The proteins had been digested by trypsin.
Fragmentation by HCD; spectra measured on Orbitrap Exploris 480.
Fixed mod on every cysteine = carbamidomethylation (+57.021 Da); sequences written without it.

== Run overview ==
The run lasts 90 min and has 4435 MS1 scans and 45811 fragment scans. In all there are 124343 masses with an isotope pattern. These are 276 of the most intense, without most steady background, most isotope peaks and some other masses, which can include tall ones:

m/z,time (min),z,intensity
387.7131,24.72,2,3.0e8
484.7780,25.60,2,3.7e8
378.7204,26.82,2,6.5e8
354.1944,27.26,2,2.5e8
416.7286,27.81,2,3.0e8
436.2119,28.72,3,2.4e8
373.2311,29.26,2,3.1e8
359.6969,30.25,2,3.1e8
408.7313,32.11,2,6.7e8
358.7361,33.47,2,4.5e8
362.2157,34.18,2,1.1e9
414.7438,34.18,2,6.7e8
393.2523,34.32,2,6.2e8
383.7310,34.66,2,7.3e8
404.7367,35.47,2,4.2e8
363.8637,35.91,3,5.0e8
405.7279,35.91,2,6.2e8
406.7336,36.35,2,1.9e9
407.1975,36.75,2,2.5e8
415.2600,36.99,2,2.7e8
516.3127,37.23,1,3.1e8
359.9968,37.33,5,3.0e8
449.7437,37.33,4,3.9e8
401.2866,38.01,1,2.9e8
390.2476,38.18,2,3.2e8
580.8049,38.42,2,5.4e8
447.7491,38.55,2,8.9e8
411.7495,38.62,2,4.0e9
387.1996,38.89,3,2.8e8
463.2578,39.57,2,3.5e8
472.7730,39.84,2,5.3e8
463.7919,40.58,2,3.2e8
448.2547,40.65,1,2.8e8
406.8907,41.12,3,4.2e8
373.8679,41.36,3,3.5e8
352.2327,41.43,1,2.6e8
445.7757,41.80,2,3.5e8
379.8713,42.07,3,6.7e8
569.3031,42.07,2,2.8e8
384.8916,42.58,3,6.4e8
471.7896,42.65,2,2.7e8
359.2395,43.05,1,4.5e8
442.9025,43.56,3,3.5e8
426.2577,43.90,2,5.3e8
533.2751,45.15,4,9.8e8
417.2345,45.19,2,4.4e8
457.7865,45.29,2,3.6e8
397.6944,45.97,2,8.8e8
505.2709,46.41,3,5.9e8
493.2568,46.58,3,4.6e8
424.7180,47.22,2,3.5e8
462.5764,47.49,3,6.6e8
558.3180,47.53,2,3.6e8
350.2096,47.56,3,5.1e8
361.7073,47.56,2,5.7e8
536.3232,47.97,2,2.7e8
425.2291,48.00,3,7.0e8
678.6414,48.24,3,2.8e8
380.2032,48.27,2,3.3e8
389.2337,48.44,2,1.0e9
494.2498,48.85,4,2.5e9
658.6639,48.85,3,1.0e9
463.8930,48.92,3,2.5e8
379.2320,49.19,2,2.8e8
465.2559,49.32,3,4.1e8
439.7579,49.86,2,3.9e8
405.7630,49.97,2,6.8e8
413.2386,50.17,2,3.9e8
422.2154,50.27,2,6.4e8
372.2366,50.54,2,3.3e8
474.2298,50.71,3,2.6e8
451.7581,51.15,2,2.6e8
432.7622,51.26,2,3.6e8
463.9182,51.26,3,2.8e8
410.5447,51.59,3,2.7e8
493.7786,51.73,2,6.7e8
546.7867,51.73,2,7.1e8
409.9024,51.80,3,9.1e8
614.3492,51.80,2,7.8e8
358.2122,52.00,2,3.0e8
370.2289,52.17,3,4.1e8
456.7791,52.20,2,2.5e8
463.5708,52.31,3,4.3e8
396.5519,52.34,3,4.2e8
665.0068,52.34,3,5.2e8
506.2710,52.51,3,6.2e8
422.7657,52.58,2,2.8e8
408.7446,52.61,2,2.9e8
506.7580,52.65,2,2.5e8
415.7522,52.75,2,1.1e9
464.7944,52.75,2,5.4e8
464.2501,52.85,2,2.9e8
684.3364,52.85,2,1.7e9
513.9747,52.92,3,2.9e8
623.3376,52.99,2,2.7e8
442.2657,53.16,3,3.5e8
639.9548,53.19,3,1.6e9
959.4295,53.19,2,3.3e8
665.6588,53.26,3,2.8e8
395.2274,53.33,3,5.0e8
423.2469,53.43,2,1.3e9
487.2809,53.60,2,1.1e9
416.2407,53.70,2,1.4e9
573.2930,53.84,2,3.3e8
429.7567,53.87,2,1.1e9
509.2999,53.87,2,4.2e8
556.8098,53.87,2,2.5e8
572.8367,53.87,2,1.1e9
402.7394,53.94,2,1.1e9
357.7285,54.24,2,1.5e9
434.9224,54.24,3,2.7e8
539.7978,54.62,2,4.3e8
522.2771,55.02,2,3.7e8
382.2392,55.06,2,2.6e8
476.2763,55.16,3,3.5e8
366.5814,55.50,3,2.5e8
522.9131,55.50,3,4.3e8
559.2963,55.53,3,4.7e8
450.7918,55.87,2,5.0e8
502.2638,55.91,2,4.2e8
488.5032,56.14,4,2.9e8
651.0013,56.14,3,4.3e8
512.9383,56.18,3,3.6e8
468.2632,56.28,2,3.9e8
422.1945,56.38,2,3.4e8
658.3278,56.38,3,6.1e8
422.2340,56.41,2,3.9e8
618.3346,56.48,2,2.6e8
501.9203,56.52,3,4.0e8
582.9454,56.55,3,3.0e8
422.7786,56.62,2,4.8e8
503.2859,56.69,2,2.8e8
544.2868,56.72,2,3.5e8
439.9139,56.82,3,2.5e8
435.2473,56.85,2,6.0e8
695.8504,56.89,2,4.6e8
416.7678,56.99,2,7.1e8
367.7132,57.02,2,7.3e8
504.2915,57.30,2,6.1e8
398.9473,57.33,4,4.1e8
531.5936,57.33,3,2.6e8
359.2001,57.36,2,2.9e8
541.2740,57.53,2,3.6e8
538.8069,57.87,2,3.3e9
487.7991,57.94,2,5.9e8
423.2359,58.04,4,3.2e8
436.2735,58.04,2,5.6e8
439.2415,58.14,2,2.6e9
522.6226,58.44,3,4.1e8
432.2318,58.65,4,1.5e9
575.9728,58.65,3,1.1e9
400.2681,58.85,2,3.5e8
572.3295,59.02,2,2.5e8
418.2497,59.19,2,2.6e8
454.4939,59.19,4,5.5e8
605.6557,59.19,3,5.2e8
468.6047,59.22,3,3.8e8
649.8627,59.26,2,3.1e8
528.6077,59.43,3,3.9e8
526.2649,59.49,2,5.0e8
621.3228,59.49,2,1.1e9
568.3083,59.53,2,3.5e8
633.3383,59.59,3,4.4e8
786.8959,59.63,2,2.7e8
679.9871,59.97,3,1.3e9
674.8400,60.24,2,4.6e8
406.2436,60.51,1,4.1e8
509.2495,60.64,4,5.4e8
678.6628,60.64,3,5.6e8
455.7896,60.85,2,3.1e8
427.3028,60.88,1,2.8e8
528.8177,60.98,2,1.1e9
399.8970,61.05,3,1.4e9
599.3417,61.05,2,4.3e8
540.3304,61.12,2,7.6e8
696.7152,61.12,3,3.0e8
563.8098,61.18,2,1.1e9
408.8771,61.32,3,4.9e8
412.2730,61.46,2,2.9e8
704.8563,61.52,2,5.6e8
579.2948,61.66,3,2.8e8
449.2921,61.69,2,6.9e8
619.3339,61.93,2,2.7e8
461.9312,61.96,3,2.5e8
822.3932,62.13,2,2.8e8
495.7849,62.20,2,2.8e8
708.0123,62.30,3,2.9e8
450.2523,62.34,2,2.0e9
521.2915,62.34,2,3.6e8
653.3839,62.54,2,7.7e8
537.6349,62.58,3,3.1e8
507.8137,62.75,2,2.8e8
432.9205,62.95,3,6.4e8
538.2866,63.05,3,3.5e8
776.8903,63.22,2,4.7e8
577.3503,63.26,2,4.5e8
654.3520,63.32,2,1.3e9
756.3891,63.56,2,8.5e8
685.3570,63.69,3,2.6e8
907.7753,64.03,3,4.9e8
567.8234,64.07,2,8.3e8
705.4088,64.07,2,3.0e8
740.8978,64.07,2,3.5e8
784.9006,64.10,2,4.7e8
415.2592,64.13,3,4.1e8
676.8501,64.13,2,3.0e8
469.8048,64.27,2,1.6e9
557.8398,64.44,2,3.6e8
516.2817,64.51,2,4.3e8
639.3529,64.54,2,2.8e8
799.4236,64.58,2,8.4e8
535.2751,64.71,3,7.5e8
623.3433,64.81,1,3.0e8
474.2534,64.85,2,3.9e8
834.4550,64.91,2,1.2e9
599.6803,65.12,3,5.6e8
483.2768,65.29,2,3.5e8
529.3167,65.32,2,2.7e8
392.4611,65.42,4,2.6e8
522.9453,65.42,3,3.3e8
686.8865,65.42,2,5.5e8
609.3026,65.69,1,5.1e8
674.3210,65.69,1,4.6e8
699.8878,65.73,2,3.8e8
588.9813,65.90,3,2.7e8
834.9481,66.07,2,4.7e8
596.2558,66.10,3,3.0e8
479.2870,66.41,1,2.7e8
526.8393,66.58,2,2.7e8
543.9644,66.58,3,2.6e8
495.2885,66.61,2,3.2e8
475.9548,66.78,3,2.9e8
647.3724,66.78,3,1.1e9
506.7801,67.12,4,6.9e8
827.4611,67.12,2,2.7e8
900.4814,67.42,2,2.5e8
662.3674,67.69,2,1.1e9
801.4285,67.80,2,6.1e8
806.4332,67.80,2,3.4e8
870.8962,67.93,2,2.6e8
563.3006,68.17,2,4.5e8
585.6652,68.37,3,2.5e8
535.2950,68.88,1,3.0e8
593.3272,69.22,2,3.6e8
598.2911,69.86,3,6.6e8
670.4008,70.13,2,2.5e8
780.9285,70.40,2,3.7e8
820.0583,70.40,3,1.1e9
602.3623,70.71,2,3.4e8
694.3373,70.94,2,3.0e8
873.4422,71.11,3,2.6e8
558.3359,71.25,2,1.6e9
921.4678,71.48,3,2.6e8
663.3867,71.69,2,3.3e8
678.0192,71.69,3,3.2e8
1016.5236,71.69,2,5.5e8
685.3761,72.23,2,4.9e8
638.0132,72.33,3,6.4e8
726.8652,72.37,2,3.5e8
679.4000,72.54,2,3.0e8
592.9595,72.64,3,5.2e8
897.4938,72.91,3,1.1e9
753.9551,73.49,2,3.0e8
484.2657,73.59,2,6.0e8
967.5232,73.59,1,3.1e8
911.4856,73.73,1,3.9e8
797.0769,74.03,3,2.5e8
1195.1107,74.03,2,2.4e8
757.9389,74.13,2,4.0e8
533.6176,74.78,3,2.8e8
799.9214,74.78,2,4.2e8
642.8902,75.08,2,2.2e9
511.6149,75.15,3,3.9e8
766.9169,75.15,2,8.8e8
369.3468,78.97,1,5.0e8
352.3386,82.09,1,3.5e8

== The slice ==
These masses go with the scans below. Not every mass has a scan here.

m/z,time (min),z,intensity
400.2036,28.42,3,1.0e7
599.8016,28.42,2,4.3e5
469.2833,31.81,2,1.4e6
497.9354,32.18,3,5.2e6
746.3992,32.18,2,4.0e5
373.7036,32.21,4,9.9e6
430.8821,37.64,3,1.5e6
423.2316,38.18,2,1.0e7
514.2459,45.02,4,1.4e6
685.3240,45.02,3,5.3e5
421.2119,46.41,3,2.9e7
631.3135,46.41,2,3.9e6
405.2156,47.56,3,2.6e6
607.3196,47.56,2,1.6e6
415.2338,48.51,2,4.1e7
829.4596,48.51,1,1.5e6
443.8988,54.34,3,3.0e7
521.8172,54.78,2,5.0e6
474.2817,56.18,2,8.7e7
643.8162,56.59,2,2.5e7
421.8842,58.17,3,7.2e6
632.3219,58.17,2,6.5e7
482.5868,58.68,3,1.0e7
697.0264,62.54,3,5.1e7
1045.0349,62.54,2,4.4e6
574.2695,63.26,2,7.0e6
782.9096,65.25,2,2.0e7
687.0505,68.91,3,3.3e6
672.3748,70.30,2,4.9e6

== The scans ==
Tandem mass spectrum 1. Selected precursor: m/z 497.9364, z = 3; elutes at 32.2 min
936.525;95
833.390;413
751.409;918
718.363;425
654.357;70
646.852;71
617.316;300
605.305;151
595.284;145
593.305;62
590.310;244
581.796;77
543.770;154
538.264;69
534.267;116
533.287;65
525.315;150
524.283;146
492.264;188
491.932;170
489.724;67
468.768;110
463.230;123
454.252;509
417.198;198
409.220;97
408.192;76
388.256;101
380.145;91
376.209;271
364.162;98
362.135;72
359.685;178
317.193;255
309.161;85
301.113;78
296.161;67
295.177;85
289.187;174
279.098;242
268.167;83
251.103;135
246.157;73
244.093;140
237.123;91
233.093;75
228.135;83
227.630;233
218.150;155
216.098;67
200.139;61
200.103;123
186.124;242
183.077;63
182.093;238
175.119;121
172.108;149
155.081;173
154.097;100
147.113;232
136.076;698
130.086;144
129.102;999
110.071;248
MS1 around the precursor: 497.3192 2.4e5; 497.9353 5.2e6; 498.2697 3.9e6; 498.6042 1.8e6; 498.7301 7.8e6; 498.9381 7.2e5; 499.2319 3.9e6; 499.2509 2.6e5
Match: QAINEGKPEHVAAK
Confidence: confident
What each peak is: 147.113 (y1 +K), 218.150 (y2 +A), 289.187 (y3 +A), 388.256 (y4 +V), 525.315 (y5 +H), 654.357 (y6 +E), 751.409 (y7 +P), 376.209 (y7++), 936.525 (y9 +GK), 468.768 (y9++), 533.287 (y10++ +E), 590.310 (y11++ +N), 646.852 (y12++ +I), 200.103 (b2 +QA), 129.102 (y1-H2O), 130.086 (y1-NH3), 200.139 (y2-H2O), 524.283 (y10-H2O++), 581.796 (y11-NH3++), 182.093 (b2-H2O), 183.077 (b2-NH3), 295.177 (b3-H2O), 296.161 (b3-NH3), 409.220 (b4-H2O), 538.264 (b5-H2O), 595.284 (b6-H2O), 543.770 (b10-H2O++), 593.305 (b11-H2O++), 172.108 (a2), 491.932 (precursor-H2O+++), 492.264 (precursor-NH3+++), 186.124 (int GK), 216.098 (int NE-CO), 228.135 (int IN), 244.093 (int NE), 301.113 (int NEG), 364.162 (int PEH), 463.230 (int PEHV), 534.267 (int PEHVA), 605.305 (int PEHVAA), 110.071 (H immonium)

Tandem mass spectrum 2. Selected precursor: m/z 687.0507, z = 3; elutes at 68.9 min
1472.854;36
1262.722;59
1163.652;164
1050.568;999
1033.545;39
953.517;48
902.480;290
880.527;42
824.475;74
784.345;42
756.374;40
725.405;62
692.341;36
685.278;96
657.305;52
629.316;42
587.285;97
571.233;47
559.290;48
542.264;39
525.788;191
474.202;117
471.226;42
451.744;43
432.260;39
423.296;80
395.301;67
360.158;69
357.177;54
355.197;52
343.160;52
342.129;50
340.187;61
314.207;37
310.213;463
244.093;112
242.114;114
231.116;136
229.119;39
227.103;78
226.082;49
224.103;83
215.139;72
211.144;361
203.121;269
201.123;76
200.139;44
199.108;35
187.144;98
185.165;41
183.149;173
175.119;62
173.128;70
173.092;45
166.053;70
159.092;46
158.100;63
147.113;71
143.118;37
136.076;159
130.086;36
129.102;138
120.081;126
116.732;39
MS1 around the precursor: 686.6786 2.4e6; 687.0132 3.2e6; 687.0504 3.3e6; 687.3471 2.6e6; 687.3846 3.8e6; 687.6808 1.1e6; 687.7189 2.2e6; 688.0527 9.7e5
Match: MVENIPLVIPEVNSHVLR
Confidence: confident
What each peak is: 175.119 (y1 +R), 725.405 (y6), 824.475 (y7 +V), 953.517 (y8 +E), 1050.568 (y9 +P), 525.788 (y9++), 1163.652 (y10 +I), 1262.722 (y11 +V), 1472.854 (y13 +PL), 231.116 (b2 +MV), 360.158 (b3 +E), 474.202 (b4 +N), 587.285 (b5 +I), 1033.545 (y9-NH3), 203.121 (a2), 559.290 (a5), 310.213 (int PLV), 340.187 (int IPE), 343.160 (int VEN), 357.177 (int ENI), 423.296 (int IPLV)

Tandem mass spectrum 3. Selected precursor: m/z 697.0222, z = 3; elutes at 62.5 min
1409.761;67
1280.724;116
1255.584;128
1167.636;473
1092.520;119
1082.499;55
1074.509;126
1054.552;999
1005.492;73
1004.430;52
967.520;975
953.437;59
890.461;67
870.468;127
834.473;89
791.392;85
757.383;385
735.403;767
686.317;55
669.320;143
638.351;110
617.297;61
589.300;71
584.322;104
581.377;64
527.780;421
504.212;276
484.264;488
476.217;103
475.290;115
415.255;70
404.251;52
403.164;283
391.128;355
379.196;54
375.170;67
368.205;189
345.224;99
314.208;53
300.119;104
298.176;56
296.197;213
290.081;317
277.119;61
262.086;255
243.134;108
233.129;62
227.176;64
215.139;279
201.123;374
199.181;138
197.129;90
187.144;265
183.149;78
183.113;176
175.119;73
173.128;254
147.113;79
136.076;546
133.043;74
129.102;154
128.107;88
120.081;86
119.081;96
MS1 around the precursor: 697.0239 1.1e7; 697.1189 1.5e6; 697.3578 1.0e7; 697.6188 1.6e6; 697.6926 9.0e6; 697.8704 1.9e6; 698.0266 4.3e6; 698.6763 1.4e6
Match: KLSFEEGVDSYVPYAGSLK
Confidence: confident
What each peak is: 147.113 (y1 +K), 404.251 (y4 +GSL), 475.290 (y5 +A), 638.351 (y6 +Y), 735.403 (y7 +P), 368.205 (y7++), 834.473 (y8 +V), 791.392 (b7), 890.461 (b8 +V), 1005.492 (b9 +D), 1092.520 (b10 +S), 1255.584 (b11 +Y), 129.102 (y1-H2O), 1074.509 (b10-H2O), 669.320 (b12-NH3++), 476.217 (int PYAGS), 589.300 (int PYAGSL), 120.081 (F immonium), 136.076 (Y immonium)

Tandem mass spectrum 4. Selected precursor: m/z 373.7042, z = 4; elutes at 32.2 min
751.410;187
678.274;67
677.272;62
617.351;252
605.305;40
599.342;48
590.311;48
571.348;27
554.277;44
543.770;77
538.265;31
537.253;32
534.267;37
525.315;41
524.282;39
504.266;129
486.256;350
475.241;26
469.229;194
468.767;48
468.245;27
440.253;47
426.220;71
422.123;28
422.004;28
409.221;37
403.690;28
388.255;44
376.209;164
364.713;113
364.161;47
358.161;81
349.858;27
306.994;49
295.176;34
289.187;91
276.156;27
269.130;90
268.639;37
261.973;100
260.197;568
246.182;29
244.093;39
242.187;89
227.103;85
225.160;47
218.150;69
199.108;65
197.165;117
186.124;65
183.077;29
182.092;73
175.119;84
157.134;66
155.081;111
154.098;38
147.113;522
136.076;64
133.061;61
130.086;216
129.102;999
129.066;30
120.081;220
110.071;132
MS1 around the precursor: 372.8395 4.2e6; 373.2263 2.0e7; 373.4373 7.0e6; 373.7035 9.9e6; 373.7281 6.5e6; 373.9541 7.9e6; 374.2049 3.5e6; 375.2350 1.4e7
Same neutral mass as scan 1, at another charge and at about the same time. Shared peaks include scan 1's y2, y3, y4, y5, y7, y7++, y9++ and y11++.
Match: QAINEGKPEHVAAK
Confidence: confident
What each peak is: 147.113 (y1 +K), 218.150 (y2 +A), 289.187 (y3 +A), 388.255 (y4 +V), 525.315 (y5 +H), 751.410 (y7 +PE), 376.209 (y7++), 440.253 (y8++ +K), 468.767 (y9++ +G), 590.311 (y11++ +NE), 129.102 (y1-H2O), 130.086 (y1-NH3), 524.282 (y10-H2O++), 182.092 (b2-H2O), 183.077 (b2-NH3), 295.176 (b3-H2O), 409.221 (b4-H2O), 538.265 (b5-H2O), 475.241 (b9-H2O++), 543.770 (b10-H2O++), 364.161 (int PEH), 534.267 (int PEHVA), 605.305 (int PEHVAA), 110.071 (H immonium)

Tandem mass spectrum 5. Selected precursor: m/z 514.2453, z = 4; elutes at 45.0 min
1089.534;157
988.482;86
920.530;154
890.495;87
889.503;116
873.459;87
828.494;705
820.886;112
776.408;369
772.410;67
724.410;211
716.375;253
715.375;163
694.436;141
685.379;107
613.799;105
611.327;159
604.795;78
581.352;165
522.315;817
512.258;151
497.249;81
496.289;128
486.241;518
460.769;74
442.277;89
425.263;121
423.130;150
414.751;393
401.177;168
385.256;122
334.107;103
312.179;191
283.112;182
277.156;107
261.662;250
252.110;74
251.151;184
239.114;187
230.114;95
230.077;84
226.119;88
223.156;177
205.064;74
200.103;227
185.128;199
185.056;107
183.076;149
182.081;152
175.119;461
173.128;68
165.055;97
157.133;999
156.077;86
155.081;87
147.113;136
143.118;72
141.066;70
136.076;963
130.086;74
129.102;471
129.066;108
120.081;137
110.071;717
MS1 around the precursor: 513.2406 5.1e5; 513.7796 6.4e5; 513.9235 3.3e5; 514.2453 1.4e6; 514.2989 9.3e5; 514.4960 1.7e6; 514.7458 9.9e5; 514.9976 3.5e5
Match: AIDNGEEVHTDTSYPIHR
Confidence: confident
What each peak is: 175.119 (y1 +R), 312.179 (y2 +H), 425.263 (y3 +I), 522.315 (y4 +P), 261.662 (y4++), 685.379 (y5 +Y), 772.410 (y6 +S), 873.459 (y7 +T), 988.482 (y8 +D), 1089.534 (y9 +T), 613.799 (y10++ +H), 820.886 (y14++), 185.128 (b2 +AI), 604.795 (y10-H2O++), 157.133 (a2), 223.156 (int IH-CO), 230.077 (int DN), 239.114 (int HT), 251.151 (int IH), 110.071 (H immonium), 136.076 (Y immonium)

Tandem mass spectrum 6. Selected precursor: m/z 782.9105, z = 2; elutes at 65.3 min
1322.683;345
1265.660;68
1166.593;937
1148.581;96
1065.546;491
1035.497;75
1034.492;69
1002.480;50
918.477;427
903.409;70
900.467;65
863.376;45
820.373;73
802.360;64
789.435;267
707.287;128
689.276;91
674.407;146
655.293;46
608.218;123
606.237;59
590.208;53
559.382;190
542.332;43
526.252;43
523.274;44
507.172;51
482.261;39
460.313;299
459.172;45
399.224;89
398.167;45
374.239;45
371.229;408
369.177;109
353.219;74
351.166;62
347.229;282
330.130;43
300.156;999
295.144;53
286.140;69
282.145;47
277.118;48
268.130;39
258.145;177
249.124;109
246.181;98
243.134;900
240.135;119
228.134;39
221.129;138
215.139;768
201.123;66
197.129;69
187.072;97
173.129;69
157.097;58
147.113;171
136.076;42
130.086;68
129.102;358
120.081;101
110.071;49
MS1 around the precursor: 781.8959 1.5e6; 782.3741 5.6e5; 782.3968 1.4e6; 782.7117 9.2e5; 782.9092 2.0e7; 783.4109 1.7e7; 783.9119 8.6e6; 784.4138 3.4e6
Match: LEGVTFEDDVLTVK
Confidence: confident
What each peak is: 147.113 (y1 +K), 246.181 (y2 +V), 347.229 (y3 +T), 460.313 (y4 +L), 559.382 (y5 +V), 674.407 (y6 +D), 789.435 (y7 +D), 918.477 (y8 +E), 1065.546 (y9 +F), 1166.593 (y10 +T), 1265.660 (y11 +V), 1322.683 (y12 +G), 243.134 (b2 +LE), 300.156 (b3 +G), 399.224 (b4 +V), 129.102 (y1-H2O), 130.086 (y1-NH3), 900.467 (y8-H2O), 1148.581 (y10-H2O), 282.145 (b3-H2O), 482.261 (b5-H2O), 215.139 (a2), 371.229 (a4), 157.097 (int GV), 173.129 (int VT-CO), 187.072 (int EG), 201.123 (int VT), 221.129 (int TF-CO), 240.135 (int GVT-H2O), 249.124 (int TF), 258.145 (int GVT), 268.130 (int EGV-H2O), 277.118 (int FE), 286.140 (int EGV), 330.130 (int DDV), 459.172 (int EDDV), 507.172 (int FEDD), 120.081 (F immonium)

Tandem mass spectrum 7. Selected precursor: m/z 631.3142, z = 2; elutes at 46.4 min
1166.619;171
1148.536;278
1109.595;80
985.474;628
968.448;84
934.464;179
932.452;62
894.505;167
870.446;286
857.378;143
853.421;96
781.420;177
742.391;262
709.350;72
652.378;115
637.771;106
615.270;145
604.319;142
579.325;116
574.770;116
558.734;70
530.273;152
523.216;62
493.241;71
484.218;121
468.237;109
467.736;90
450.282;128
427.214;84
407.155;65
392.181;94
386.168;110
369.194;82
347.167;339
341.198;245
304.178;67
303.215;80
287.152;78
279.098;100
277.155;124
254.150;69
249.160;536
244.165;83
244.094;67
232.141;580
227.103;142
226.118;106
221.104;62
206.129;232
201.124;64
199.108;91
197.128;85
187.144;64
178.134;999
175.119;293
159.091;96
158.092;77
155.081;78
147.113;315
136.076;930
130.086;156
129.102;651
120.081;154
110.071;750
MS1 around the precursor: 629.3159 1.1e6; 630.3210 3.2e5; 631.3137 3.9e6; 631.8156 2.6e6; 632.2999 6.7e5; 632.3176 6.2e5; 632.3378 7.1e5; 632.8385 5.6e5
Match: IYDQYEFRK
Confidence: confident
What each peak is: 147.113 (y1 +K), 303.215 (y2 +R), 450.282 (y3 +F), 579.325 (y4 +E), 742.391 (y5 +Y), 870.446 (y6 +Q), 985.474 (y7 +D), 493.241 (y7++), 1148.536 (y8 +Y), 574.770 (y8++), 277.155 (b2 +IY), 392.181 (b3 +D), 129.102 (y1-H2O), 130.086 (y1-NH3), 853.421 (y6-NH3), 427.214 (y6-NH3++), 968.448 (y7-NH3), 249.160 (a2), 407.155 (int YDQ), 120.081 (F immonium), 136.076 (Y immonium)

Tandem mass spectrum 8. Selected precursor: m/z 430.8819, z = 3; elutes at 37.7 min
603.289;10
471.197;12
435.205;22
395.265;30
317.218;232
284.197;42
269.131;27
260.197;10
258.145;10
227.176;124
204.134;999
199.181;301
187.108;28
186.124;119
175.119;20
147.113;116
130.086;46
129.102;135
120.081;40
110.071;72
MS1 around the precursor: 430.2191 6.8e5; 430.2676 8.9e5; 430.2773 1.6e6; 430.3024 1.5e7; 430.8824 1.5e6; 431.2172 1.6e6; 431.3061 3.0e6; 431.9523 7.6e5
Match: HRQDFQGFQK
Confidence: leaning
What each peak is: 147.113 (y1 +K), 269.131 (b4++), 435.205 (b7++ +FQG), 129.102 (y1-H2O), 130.086 (y1-NH3), 258.145 (y2-NH3), 110.071 (H immonium), 120.081 (F immonium)

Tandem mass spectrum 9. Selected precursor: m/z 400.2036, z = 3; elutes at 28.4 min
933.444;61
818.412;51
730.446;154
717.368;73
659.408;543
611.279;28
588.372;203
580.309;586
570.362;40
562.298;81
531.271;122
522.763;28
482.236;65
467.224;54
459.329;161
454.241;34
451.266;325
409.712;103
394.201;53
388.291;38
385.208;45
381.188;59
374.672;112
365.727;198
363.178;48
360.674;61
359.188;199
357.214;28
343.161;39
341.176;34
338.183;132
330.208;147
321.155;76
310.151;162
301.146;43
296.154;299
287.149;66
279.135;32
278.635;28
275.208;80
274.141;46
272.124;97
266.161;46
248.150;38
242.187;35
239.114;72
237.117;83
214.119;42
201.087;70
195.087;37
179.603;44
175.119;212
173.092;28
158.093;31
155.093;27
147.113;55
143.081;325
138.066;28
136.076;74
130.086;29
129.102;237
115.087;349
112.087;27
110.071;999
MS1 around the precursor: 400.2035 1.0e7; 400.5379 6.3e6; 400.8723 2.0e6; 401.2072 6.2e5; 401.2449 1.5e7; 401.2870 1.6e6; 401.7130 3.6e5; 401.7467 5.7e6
Match: HKDTHEIYR
Confidence: confident
What each peak is: 175.119 (y1 +R), 338.183 (y2 +Y), 451.266 (y3 +I), 580.309 (y4 +E), 717.368 (y5 +H), 359.188 (y5++), 818.412 (y6 +T), 409.712 (y6++), 933.444 (y7 +D), 467.224 (y7++), 531.271 (y8++ +K), 266.161 (b2 +HK), 381.188 (b3 +D), 482.236 (b4 +T), 310.151 (b5++ +H), 374.672 (b6++ +E), 158.093 (y1-NH3), 321.155 (y2-NH3), 562.298 (y4-H2O), 522.763 (y8-NH3++), 248.150 (b2-H2O), 363.178 (b3-H2O), 301.146 (b5-H2O++), 454.241 (a4), 394.201 (precursor-H2O+++), 239.114 (int TH), 110.071 (H immonium), 112.087 (R-NH3 immonium), 136.076 (Y immonium)

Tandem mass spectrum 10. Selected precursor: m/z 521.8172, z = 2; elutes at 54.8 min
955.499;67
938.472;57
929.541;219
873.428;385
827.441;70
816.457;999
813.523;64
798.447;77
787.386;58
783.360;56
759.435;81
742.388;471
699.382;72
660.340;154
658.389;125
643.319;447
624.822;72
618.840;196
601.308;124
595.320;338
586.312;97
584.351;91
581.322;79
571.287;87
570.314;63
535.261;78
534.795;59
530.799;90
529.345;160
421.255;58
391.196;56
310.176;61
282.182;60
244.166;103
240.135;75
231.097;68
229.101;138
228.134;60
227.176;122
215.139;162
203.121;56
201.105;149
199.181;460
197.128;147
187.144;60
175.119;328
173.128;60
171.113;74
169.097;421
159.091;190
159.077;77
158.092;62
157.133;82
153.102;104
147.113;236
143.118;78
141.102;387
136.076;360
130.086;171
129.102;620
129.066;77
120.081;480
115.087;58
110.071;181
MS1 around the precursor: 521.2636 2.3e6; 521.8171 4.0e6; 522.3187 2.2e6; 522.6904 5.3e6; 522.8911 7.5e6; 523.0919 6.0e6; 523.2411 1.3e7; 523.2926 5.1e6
Match: ILGTEAALVR
Confidence: confident
What each peak is: 175.119 (y1 +R), 529.345 (y5), 658.389 (y6 +E), 759.435 (y7 +T), 816.457 (y8 +G), 929.541 (y9 +L), 227.176 (b2 +IL), 158.092 (y1-NH3), 798.447 (y8-H2O), 199.181 (a2)

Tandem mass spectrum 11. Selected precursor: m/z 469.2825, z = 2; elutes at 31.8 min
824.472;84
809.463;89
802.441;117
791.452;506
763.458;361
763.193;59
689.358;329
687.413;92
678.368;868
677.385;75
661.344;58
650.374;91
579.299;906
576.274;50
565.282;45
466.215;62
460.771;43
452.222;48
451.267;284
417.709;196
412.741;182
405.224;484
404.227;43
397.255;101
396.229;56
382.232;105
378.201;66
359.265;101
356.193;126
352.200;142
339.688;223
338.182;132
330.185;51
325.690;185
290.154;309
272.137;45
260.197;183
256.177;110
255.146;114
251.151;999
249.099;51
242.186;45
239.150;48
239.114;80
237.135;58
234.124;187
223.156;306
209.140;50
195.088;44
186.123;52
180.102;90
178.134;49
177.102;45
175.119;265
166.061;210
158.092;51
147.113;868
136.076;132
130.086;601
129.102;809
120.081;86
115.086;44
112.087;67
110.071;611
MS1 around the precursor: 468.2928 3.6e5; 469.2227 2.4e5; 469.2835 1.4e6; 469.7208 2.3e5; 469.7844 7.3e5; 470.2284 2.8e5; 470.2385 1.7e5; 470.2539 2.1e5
Match: IHRGDVLK
Confidence: confident
What each peak is: 147.113 (y1 +K), 260.197 (y2 +L), 359.265 (y3 +V), 687.413 (y6 +RGD), 824.472 (y7 +H), 412.741 (y7++), 251.151 (b2 +IH), 579.299 (b5 +RGD), 290.154 (b5++), 678.368 (b6 +V), 339.688 (b6++), 791.452 (b7 +L), 396.229 (b7++), 129.102 (y1-H2O), 130.086 (y1-NH3), 242.186 (y2-H2O), 404.227 (y7-NH3++), 661.344 (b6-NH3), 223.156 (a2), 650.374 (a6), 763.458 (a7), 460.771 (precursor-NH3++), 466.215 (int HRGD), 110.071 (H immonium), 112.087 (R-NH3 immonium)

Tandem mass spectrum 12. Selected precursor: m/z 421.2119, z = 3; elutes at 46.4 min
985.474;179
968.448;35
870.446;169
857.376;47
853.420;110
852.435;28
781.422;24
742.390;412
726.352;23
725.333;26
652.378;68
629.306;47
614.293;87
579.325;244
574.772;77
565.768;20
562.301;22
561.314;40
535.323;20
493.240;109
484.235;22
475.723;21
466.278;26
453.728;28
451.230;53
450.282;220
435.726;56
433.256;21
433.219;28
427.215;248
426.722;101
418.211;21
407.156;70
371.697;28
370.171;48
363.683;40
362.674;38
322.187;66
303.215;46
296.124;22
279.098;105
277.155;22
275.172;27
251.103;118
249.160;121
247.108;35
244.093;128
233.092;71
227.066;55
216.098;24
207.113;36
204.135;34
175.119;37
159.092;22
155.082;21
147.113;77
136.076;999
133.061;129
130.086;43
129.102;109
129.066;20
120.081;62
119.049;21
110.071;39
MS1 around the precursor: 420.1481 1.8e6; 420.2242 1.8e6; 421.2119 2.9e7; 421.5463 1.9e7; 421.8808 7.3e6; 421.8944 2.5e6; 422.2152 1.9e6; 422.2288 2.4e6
The same neutral mass as scan 7, at another charge and at about the same time. The peaks in common include that scan's y2, y3, y4, y5, y6, y7, y7++ and y8++.
Match: IYDQYEFRK
Confidence: confident
What each peak is: 147.113 (y1 +K), 303.215 (y2 +R), 450.282 (y3 +F), 579.325 (y4 +E), 742.390 (y5 +Y), 371.697 (y5++), 870.446 (y6 +Q), 435.726 (y6++), 985.474 (y7 +D), 493.240 (y7++), 574.772 (y8++ +Y), 277.155 (b2 +IY), 129.102 (y1-H2O), 130.086 (y1-NH3), 433.256 (y3-NH3), 561.314 (y4-H2O), 562.301 (y4-NH3), 852.435 (y6-H2O), 853.420 (y6-NH3), 426.722 (y6-H2O++), 427.215 (y6-NH3++), 968.448 (y7-NH3), 484.235 (y7-H2O++), 565.768 (y8-H2O++), 249.160 (a2), 216.098 (int DQ-CO), 244.093 (int DQ), 251.103 (int YD-CO), 279.098 (int YD), 407.156 (int YDQ), 433.219 (int EFR), 120.081 (F immonium), 136.076 (Y immonium)

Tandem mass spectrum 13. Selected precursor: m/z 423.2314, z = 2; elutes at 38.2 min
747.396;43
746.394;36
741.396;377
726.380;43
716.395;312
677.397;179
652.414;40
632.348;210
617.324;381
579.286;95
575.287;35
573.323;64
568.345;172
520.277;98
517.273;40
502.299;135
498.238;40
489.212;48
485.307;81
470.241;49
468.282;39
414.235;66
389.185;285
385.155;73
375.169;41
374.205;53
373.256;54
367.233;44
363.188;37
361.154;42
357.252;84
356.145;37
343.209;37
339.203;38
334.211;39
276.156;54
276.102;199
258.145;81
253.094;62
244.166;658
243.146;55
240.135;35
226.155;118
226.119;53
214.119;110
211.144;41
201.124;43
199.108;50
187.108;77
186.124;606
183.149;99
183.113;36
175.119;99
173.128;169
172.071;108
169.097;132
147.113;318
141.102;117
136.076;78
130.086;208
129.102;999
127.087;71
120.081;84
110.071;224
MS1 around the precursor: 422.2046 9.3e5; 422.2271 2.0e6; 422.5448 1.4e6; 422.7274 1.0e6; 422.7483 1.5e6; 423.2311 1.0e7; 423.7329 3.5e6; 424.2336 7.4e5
Match: NVM(ox)QIPK
Confidence: confident
What each peak is: 147.113 (y1 +K), 244.166 (y2 +P), 357.252 (y3 +I), 485.307 (y4 +Q), 632.348 (y5 +M(ox)), 214.119 (b2 +NV), 361.154 (b3 +M(ox)), 489.212 (b4 +Q), 129.102 (y1-H2O), 130.086 (y1-NH3), 226.155 (y2-H2O), 468.282 (y4-NH3), 568.345 (y5-CH4SO), 186.124 (a2), 339.203 (int QIP), 375.169 (int VM(ox)Q), 389.185 (int M(ox)QI)

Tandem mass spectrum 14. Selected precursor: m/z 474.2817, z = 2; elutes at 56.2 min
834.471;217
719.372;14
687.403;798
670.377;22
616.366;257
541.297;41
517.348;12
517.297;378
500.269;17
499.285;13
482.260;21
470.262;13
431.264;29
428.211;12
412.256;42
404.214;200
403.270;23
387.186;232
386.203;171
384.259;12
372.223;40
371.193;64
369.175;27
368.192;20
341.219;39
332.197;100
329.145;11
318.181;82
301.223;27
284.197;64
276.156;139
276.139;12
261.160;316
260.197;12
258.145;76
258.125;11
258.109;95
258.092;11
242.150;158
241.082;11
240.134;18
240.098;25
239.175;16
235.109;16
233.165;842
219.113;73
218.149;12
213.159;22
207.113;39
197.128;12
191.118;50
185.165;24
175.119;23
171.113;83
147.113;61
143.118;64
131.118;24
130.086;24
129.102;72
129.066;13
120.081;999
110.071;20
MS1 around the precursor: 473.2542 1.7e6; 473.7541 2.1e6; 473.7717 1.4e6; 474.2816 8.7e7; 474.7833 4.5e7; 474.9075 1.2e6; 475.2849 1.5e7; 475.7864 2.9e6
Match: LFAVIQEK
Confidence: confident
What each peak is: 147.113 (y1 +K), 276.156 (y2 +E), 404.214 (y3 +Q), 517.297 (y4 +I), 616.366 (y5 +V), 687.403 (y6 +A), 834.471 (y7 +F), 261.160 (b2 +LF), 332.197 (b3 +A), 431.264 (b4 +V), 129.102 (y1-H2O), 130.086 (y1-NH3), 258.145 (y2-H2O), 386.203 (y3-H2O), 387.186 (y3-NH3), 499.285 (y4-H2O), 500.269 (y4-NH3), 670.377 (y6-NH3), 233.165 (a2), 403.270 (a4), 143.118 (int AV-CO), 171.113 (int AV), 185.165 (int VI-CO), 191.118 (int FA-CO), 213.159 (int VI), 219.113 (int FA), 240.098 (int QE-H2O), 242.150 (int IQ), 258.109 (int QE), 284.197 (int AVI), 318.181 (int FAV), 341.219 (int VIQ), 371.193 (int IQE), 412.256 (int AVIQ), 470.262 (int VIQE), 120.081 (F immonium)

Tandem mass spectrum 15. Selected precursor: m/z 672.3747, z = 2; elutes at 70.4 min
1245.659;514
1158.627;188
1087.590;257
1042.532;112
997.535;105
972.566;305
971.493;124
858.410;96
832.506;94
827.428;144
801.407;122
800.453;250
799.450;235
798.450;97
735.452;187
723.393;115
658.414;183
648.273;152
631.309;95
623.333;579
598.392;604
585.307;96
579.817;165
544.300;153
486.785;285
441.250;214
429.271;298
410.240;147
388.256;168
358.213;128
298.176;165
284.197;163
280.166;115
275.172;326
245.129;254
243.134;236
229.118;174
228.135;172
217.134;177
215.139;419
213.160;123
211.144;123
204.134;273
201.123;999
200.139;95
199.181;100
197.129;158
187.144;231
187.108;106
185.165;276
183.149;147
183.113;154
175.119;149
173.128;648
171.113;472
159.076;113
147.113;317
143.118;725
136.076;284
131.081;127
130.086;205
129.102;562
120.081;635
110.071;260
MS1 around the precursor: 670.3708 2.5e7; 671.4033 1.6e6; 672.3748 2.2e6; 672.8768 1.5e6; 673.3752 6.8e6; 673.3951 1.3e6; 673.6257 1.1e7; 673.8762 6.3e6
Match: DIENTLGLLEVK
Confidence: tentative
What each peak is: 147.113 (y1 +K), 658.414 (y6), 229.118 (b2 +DI), 129.102 (y1-H2O), 130.086 (y1-NH3), 201.123 (a2)

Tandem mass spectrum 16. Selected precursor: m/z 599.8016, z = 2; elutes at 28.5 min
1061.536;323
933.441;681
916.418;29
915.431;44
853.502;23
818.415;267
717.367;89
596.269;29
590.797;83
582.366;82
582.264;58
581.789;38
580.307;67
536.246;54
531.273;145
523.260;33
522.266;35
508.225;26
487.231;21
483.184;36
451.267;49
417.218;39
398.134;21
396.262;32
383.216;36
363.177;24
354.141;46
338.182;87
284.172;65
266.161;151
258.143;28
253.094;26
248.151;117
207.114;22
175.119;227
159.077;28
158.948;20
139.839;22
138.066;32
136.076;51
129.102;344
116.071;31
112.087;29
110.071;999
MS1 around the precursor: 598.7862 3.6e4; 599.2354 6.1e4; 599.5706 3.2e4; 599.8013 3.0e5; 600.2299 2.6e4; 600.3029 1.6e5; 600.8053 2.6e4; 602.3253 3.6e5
Same neutral mass as scan 9, at another charge and at about the same time. Shared peaks include that scan's y1, y2, y3, y4, y5, y6, y7 and y8++.
Match: HKDTHEIYR
Confidence: confident
What each peak is: 175.119 (y1 +R), 338.182 (y2 +Y), 451.267 (y3 +I), 580.307 (y4 +E), 717.367 (y5 +H), 818.415 (y6 +T), 933.441 (y7 +D), 1061.536 (y8 +K), 531.273 (y8++), 266.161 (b2 +HK), 915.431 (y7-H2O), 916.418 (y7-NH3), 522.266 (y8-H2O++), 248.151 (b2-H2O), 363.177 (b3-H2O), 590.797 (precursor-H2O++), 354.141 (int DTH), 483.184 (int DTHE), 110.071 (H immonium), 112.087 (R-NH3 immonium), 136.076 (Y immonium)

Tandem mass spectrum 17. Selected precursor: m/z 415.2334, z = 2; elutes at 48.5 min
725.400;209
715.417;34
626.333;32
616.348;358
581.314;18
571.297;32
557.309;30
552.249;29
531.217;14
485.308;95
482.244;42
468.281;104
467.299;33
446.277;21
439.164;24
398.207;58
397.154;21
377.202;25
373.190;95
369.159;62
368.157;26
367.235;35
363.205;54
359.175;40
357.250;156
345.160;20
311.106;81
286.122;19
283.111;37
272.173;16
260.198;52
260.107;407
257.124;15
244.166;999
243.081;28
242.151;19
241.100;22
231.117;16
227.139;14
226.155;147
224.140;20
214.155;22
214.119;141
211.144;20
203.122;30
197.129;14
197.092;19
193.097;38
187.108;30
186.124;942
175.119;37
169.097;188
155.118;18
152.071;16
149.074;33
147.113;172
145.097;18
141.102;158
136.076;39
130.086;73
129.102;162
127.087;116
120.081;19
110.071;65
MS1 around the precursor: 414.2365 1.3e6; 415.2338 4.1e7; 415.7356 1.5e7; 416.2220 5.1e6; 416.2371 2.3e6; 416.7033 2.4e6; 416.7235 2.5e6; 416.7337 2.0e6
Relative to scan 13, the neutral mass is about 16.00 Da lighter. Shared peaks include scan 13's b2, y1, y2, y3 and y4. Shifted by that mass: scan 13's b3 to 345.160, y5 to 616.348.
Match: NVMQIPK
Confidence: confident
What each peak is: 147.113 (y1 +K), 244.166 (y2 +P), 357.250 (y3 +I), 485.308 (y4 +Q), 616.348 (y5 +M), 715.417 (y6 +V), 214.119 (b2 +NV), 345.160 (b3 +M), 129.102 (y1-H2O), 130.086 (y1-NH3), 226.155 (y2-H2O), 227.139 (y2-NH3), 467.299 (y4-H2O), 468.281 (y4-NH3), 197.092 (b2-NH3), 186.124 (a2), 203.122 (int VM-CO), 211.144 (int IP), 214.155 (int QI-CO), 231.117 (int VM), 242.151 (int QI), 260.107 (int MQ), 359.175 (int VMQ), 373.190 (int MQI)

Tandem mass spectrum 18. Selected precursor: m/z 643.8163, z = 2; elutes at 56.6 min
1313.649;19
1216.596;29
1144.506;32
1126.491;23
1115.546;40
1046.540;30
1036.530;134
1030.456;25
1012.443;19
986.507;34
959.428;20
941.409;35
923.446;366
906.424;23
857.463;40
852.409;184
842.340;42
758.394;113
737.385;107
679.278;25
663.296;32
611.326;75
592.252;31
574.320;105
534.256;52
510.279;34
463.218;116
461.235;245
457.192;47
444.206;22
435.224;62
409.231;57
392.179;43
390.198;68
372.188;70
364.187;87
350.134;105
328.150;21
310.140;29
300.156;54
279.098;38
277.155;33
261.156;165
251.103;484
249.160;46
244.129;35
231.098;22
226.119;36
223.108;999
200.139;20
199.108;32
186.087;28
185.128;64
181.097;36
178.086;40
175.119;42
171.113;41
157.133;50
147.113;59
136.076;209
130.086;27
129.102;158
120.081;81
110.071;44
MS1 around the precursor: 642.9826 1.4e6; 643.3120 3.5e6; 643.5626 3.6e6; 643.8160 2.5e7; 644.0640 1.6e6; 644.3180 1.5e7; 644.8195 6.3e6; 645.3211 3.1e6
Match: SYIADYIAENK
Confidence: confident
What each peak is: 147.113 (y1 +K), 261.156 (y2 +N), 390.198 (y3 +E), 461.235 (y4 +A), 574.320 (y5 +I), 737.385 (y6 +Y), 852.409 (y7 +D), 923.446 (y8 +A), 1036.530 (y9 +I), 251.103 (b2 +SY), 364.187 (b3 +I), 435.224 (b4 +A), 129.102 (y1-H2O), 130.086 (y1-NH3), 244.129 (y2-NH3), 372.188 (y3-H2O), 444.206 (y4-NH3), 906.424 (y8-NH3), 223.108 (a2), 157.133 (int IA-CO), 185.128 (int IA), 249.160 (int YI-CO), 277.155 (int YI), 279.098 (int DY), 300.156 (int IAD), 350.134 (int ADY), 392.179 (int DYI), 463.218 (int YIAD), 136.076 (Y immonium)

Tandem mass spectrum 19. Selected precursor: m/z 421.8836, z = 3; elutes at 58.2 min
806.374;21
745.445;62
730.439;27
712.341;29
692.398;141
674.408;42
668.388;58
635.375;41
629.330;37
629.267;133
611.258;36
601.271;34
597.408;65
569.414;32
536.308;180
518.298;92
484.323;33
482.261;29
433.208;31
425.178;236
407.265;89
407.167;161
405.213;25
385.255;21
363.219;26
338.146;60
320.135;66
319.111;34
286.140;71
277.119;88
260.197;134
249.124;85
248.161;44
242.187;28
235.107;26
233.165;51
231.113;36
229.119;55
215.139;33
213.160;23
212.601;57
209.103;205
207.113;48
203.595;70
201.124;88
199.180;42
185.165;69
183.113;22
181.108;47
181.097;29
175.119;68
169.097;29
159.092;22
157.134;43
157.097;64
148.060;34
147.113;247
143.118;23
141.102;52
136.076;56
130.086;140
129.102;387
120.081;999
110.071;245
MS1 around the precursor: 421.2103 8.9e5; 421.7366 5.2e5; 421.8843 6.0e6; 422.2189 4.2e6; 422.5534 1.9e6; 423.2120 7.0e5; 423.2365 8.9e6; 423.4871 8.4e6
Match: HAESFGVEFLK
Confidence: confident
What each peak is: 147.113 (y1 +K), 260.197 (y2 +L), 407.265 (y3 +F), 536.308 (y4 +E), 635.375 (y5 +V), 692.398 (y6 +G), 209.103 (b2 +HA), 338.146 (b3 +E), 425.178 (b4 +S), 629.267 (b6 +FG), 129.102 (y1-H2O), 130.086 (y1-NH3), 242.187 (y2-H2O), 518.298 (y4-H2O), 320.135 (b3-H2O), 407.167 (b4-H2O), 611.258 (b6-H2O), 181.108 (a2), 601.271 (a6), 157.097 (int GV), 201.124 (int VE-CO), 207.113 (int SF-CO), 229.119 (int VE), 235.107 (int SF), 249.124 (int EF-CO), 277.119 (int EF), 286.140 (int GVE), 433.208 (int FGVE), 110.071 (H immonium), 120.081 (F immonium)

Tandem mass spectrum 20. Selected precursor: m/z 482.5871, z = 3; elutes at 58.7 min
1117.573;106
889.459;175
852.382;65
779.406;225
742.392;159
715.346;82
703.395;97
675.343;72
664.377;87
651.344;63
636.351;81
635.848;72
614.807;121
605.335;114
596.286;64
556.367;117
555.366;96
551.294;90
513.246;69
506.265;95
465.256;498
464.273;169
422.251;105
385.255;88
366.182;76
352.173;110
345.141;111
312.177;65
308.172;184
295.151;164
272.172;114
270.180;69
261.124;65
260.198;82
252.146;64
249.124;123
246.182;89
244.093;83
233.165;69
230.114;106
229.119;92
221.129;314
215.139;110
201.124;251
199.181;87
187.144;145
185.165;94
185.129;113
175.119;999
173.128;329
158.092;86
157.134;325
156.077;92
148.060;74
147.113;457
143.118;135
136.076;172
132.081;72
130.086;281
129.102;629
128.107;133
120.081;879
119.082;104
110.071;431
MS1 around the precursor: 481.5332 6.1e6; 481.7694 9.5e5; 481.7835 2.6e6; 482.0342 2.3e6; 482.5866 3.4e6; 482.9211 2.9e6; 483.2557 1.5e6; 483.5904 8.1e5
Match: VTQDIFHVEMVK
Confidence: confident
What each peak is: 147.113 (y1 +K), 246.182 (y2 +V), 506.265 (y4 +EM), 605.335 (y5 +V), 742.392 (y6 +H), 889.459 (y7 +F), 1117.573 (y9 +DI), 201.124 (b2 +VT), 129.102 (y1-H2O), 130.086 (y1-NH3), 614.807 (y10-NH3++), 173.128 (a2), 345.141 (int TQD), 513.246 (int DIFH), 110.071 (H immonium), 120.081 (F immonium)

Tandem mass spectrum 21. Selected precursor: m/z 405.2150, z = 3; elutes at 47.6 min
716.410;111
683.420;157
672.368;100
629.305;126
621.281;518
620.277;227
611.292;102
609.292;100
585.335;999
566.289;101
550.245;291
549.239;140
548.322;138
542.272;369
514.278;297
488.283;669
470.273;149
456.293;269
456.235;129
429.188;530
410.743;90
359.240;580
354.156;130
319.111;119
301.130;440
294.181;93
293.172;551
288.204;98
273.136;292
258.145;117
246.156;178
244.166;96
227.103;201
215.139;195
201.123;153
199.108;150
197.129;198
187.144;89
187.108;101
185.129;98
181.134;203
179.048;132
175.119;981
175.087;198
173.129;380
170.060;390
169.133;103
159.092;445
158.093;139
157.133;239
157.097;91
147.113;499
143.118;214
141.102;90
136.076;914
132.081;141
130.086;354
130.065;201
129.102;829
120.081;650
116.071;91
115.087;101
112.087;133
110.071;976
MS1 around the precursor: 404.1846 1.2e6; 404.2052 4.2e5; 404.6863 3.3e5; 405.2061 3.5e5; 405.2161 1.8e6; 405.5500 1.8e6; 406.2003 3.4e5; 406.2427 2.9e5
Match: HYAGISPELAR
Confidence: confident
What each peak is: 175.119 (y1 +R), 246.156 (y2 +A), 359.240 (y3 +L), 488.283 (y4 +E), 585.335 (y5 +P), 293.172 (y5++), 672.368 (y6 +S), 301.130 (b2 +HY), 429.188 (b4 +AG), 542.272 (b5 +I), 629.305 (b6 +S), 158.093 (y1-NH3), 470.273 (y4-H2O), 354.156 (b3-H2O), 611.292 (b6-H2O), 273.136 (a2), 514.278 (a5), 157.133 (int LA-CO), 173.129 (int IS-CO), 185.129 (int LA), 199.108 (int PE-CO), 201.123 (int IS), 227.103 (int PE), 258.145 (int GIS), 110.071 (H immonium), 112.087 (R-NH3 immonium), 136.076 (Y immonium)

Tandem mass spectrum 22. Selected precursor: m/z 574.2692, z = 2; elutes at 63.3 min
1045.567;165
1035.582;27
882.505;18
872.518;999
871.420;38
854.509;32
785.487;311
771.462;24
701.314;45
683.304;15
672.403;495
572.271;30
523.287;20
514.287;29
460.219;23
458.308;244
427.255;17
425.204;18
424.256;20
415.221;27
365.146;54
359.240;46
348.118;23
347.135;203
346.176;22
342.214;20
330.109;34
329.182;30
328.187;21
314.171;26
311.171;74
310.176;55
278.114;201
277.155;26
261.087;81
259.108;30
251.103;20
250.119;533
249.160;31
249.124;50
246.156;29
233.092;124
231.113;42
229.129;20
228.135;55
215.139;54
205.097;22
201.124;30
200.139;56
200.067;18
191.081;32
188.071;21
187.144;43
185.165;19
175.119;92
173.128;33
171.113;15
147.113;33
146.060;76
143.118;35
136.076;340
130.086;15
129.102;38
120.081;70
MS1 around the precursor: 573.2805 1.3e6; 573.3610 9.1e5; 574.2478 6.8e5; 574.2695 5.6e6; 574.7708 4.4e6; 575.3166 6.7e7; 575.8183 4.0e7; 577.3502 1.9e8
Match: EFGLEFDYK
Confidence: fairly confident
What each peak is: 147.113 (y1 +K), 310.176 (y2 +Y), 425.204 (y3 +D), 572.271 (y4 +F), 701.314 (y5 +E), 871.420 (y7 +GL), 129.102 (y1-H2O), 130.086 (y1-NH3), 683.304 (y5-H2O), 259.108 (b2-H2O), 249.124 (a2), 120.081 (F immonium), 136.076 (Y immonium)

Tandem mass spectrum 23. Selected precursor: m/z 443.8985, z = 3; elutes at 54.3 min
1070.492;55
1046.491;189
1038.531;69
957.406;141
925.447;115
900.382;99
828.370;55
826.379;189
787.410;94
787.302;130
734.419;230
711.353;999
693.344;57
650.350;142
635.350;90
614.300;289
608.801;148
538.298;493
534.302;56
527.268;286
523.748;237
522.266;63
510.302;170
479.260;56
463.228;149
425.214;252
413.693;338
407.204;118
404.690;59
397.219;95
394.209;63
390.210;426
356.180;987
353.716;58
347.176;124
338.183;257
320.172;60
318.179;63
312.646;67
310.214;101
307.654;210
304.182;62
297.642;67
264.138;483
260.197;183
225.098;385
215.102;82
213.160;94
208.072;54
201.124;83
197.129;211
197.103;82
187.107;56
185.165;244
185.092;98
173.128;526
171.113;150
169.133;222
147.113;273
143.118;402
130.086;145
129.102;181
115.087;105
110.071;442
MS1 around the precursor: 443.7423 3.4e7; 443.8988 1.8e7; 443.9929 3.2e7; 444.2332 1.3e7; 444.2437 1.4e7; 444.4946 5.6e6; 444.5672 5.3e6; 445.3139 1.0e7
Match: IGIGSDHGGFELK
Confidence: confident
What each peak is: 147.113 (y1 +K), 260.197 (y2 +L), 650.350 (y6), 787.410 (y7 +H), 394.209 (y7++), 1046.491 (y10 +GSD), 523.748 (y10++), 608.801 (y12++ +GI), 171.113 (b2 +IG), 1070.492 (b11), 129.102 (y1-H2O), 130.086 (y1-NH3), 143.118 (a2), 110.071 (H immonium)

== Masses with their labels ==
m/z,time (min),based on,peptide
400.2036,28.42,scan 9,HKDTHEIYR
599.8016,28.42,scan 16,HKDTHEIYR
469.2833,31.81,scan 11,IHRGDVLK
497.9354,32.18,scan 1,QAINEGKPEHVAAK
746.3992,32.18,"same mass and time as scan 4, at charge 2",QAINEGKPEHVAAK
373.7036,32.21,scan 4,QAINEGKPEHVAAK
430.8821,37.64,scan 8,HRQDFQGFQK (uncertain)
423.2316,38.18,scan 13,NVM(ox)QIPK
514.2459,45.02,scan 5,AIDNGEEVHTDTSYPIHR
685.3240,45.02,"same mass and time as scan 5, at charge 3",AIDNGEEVHTDTSYPIHR
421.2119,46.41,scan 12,IYDQYEFRK
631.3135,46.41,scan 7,IYDQYEFRK
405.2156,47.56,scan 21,HYAGISPELAR
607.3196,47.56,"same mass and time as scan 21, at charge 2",HYAGISPELAR
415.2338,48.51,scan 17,NVMQIPK
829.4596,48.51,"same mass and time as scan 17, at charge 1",NVMQIPK
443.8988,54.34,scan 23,IGIGSDHGGFELK
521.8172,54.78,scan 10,ILGTEAALVR
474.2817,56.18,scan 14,LFAVIQEK
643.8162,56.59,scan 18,SYIADYIAENK
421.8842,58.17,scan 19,HAESFGVEFLK
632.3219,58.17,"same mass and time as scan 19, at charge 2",HAESFGVEFLK
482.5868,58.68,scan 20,VTQDIFHVEMVK
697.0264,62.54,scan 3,KLSFEEGVDSYVPYAGSLK
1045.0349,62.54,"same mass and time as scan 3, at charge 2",KLSFEEGVDSYVPYAGSLK
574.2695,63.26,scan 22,EFGLEFDYK
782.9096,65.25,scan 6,LEGVTFEDDVLTVK
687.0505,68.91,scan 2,MVENIPLVIPEVNSHVLR
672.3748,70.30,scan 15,DIENTLGLLEVK (only a guess)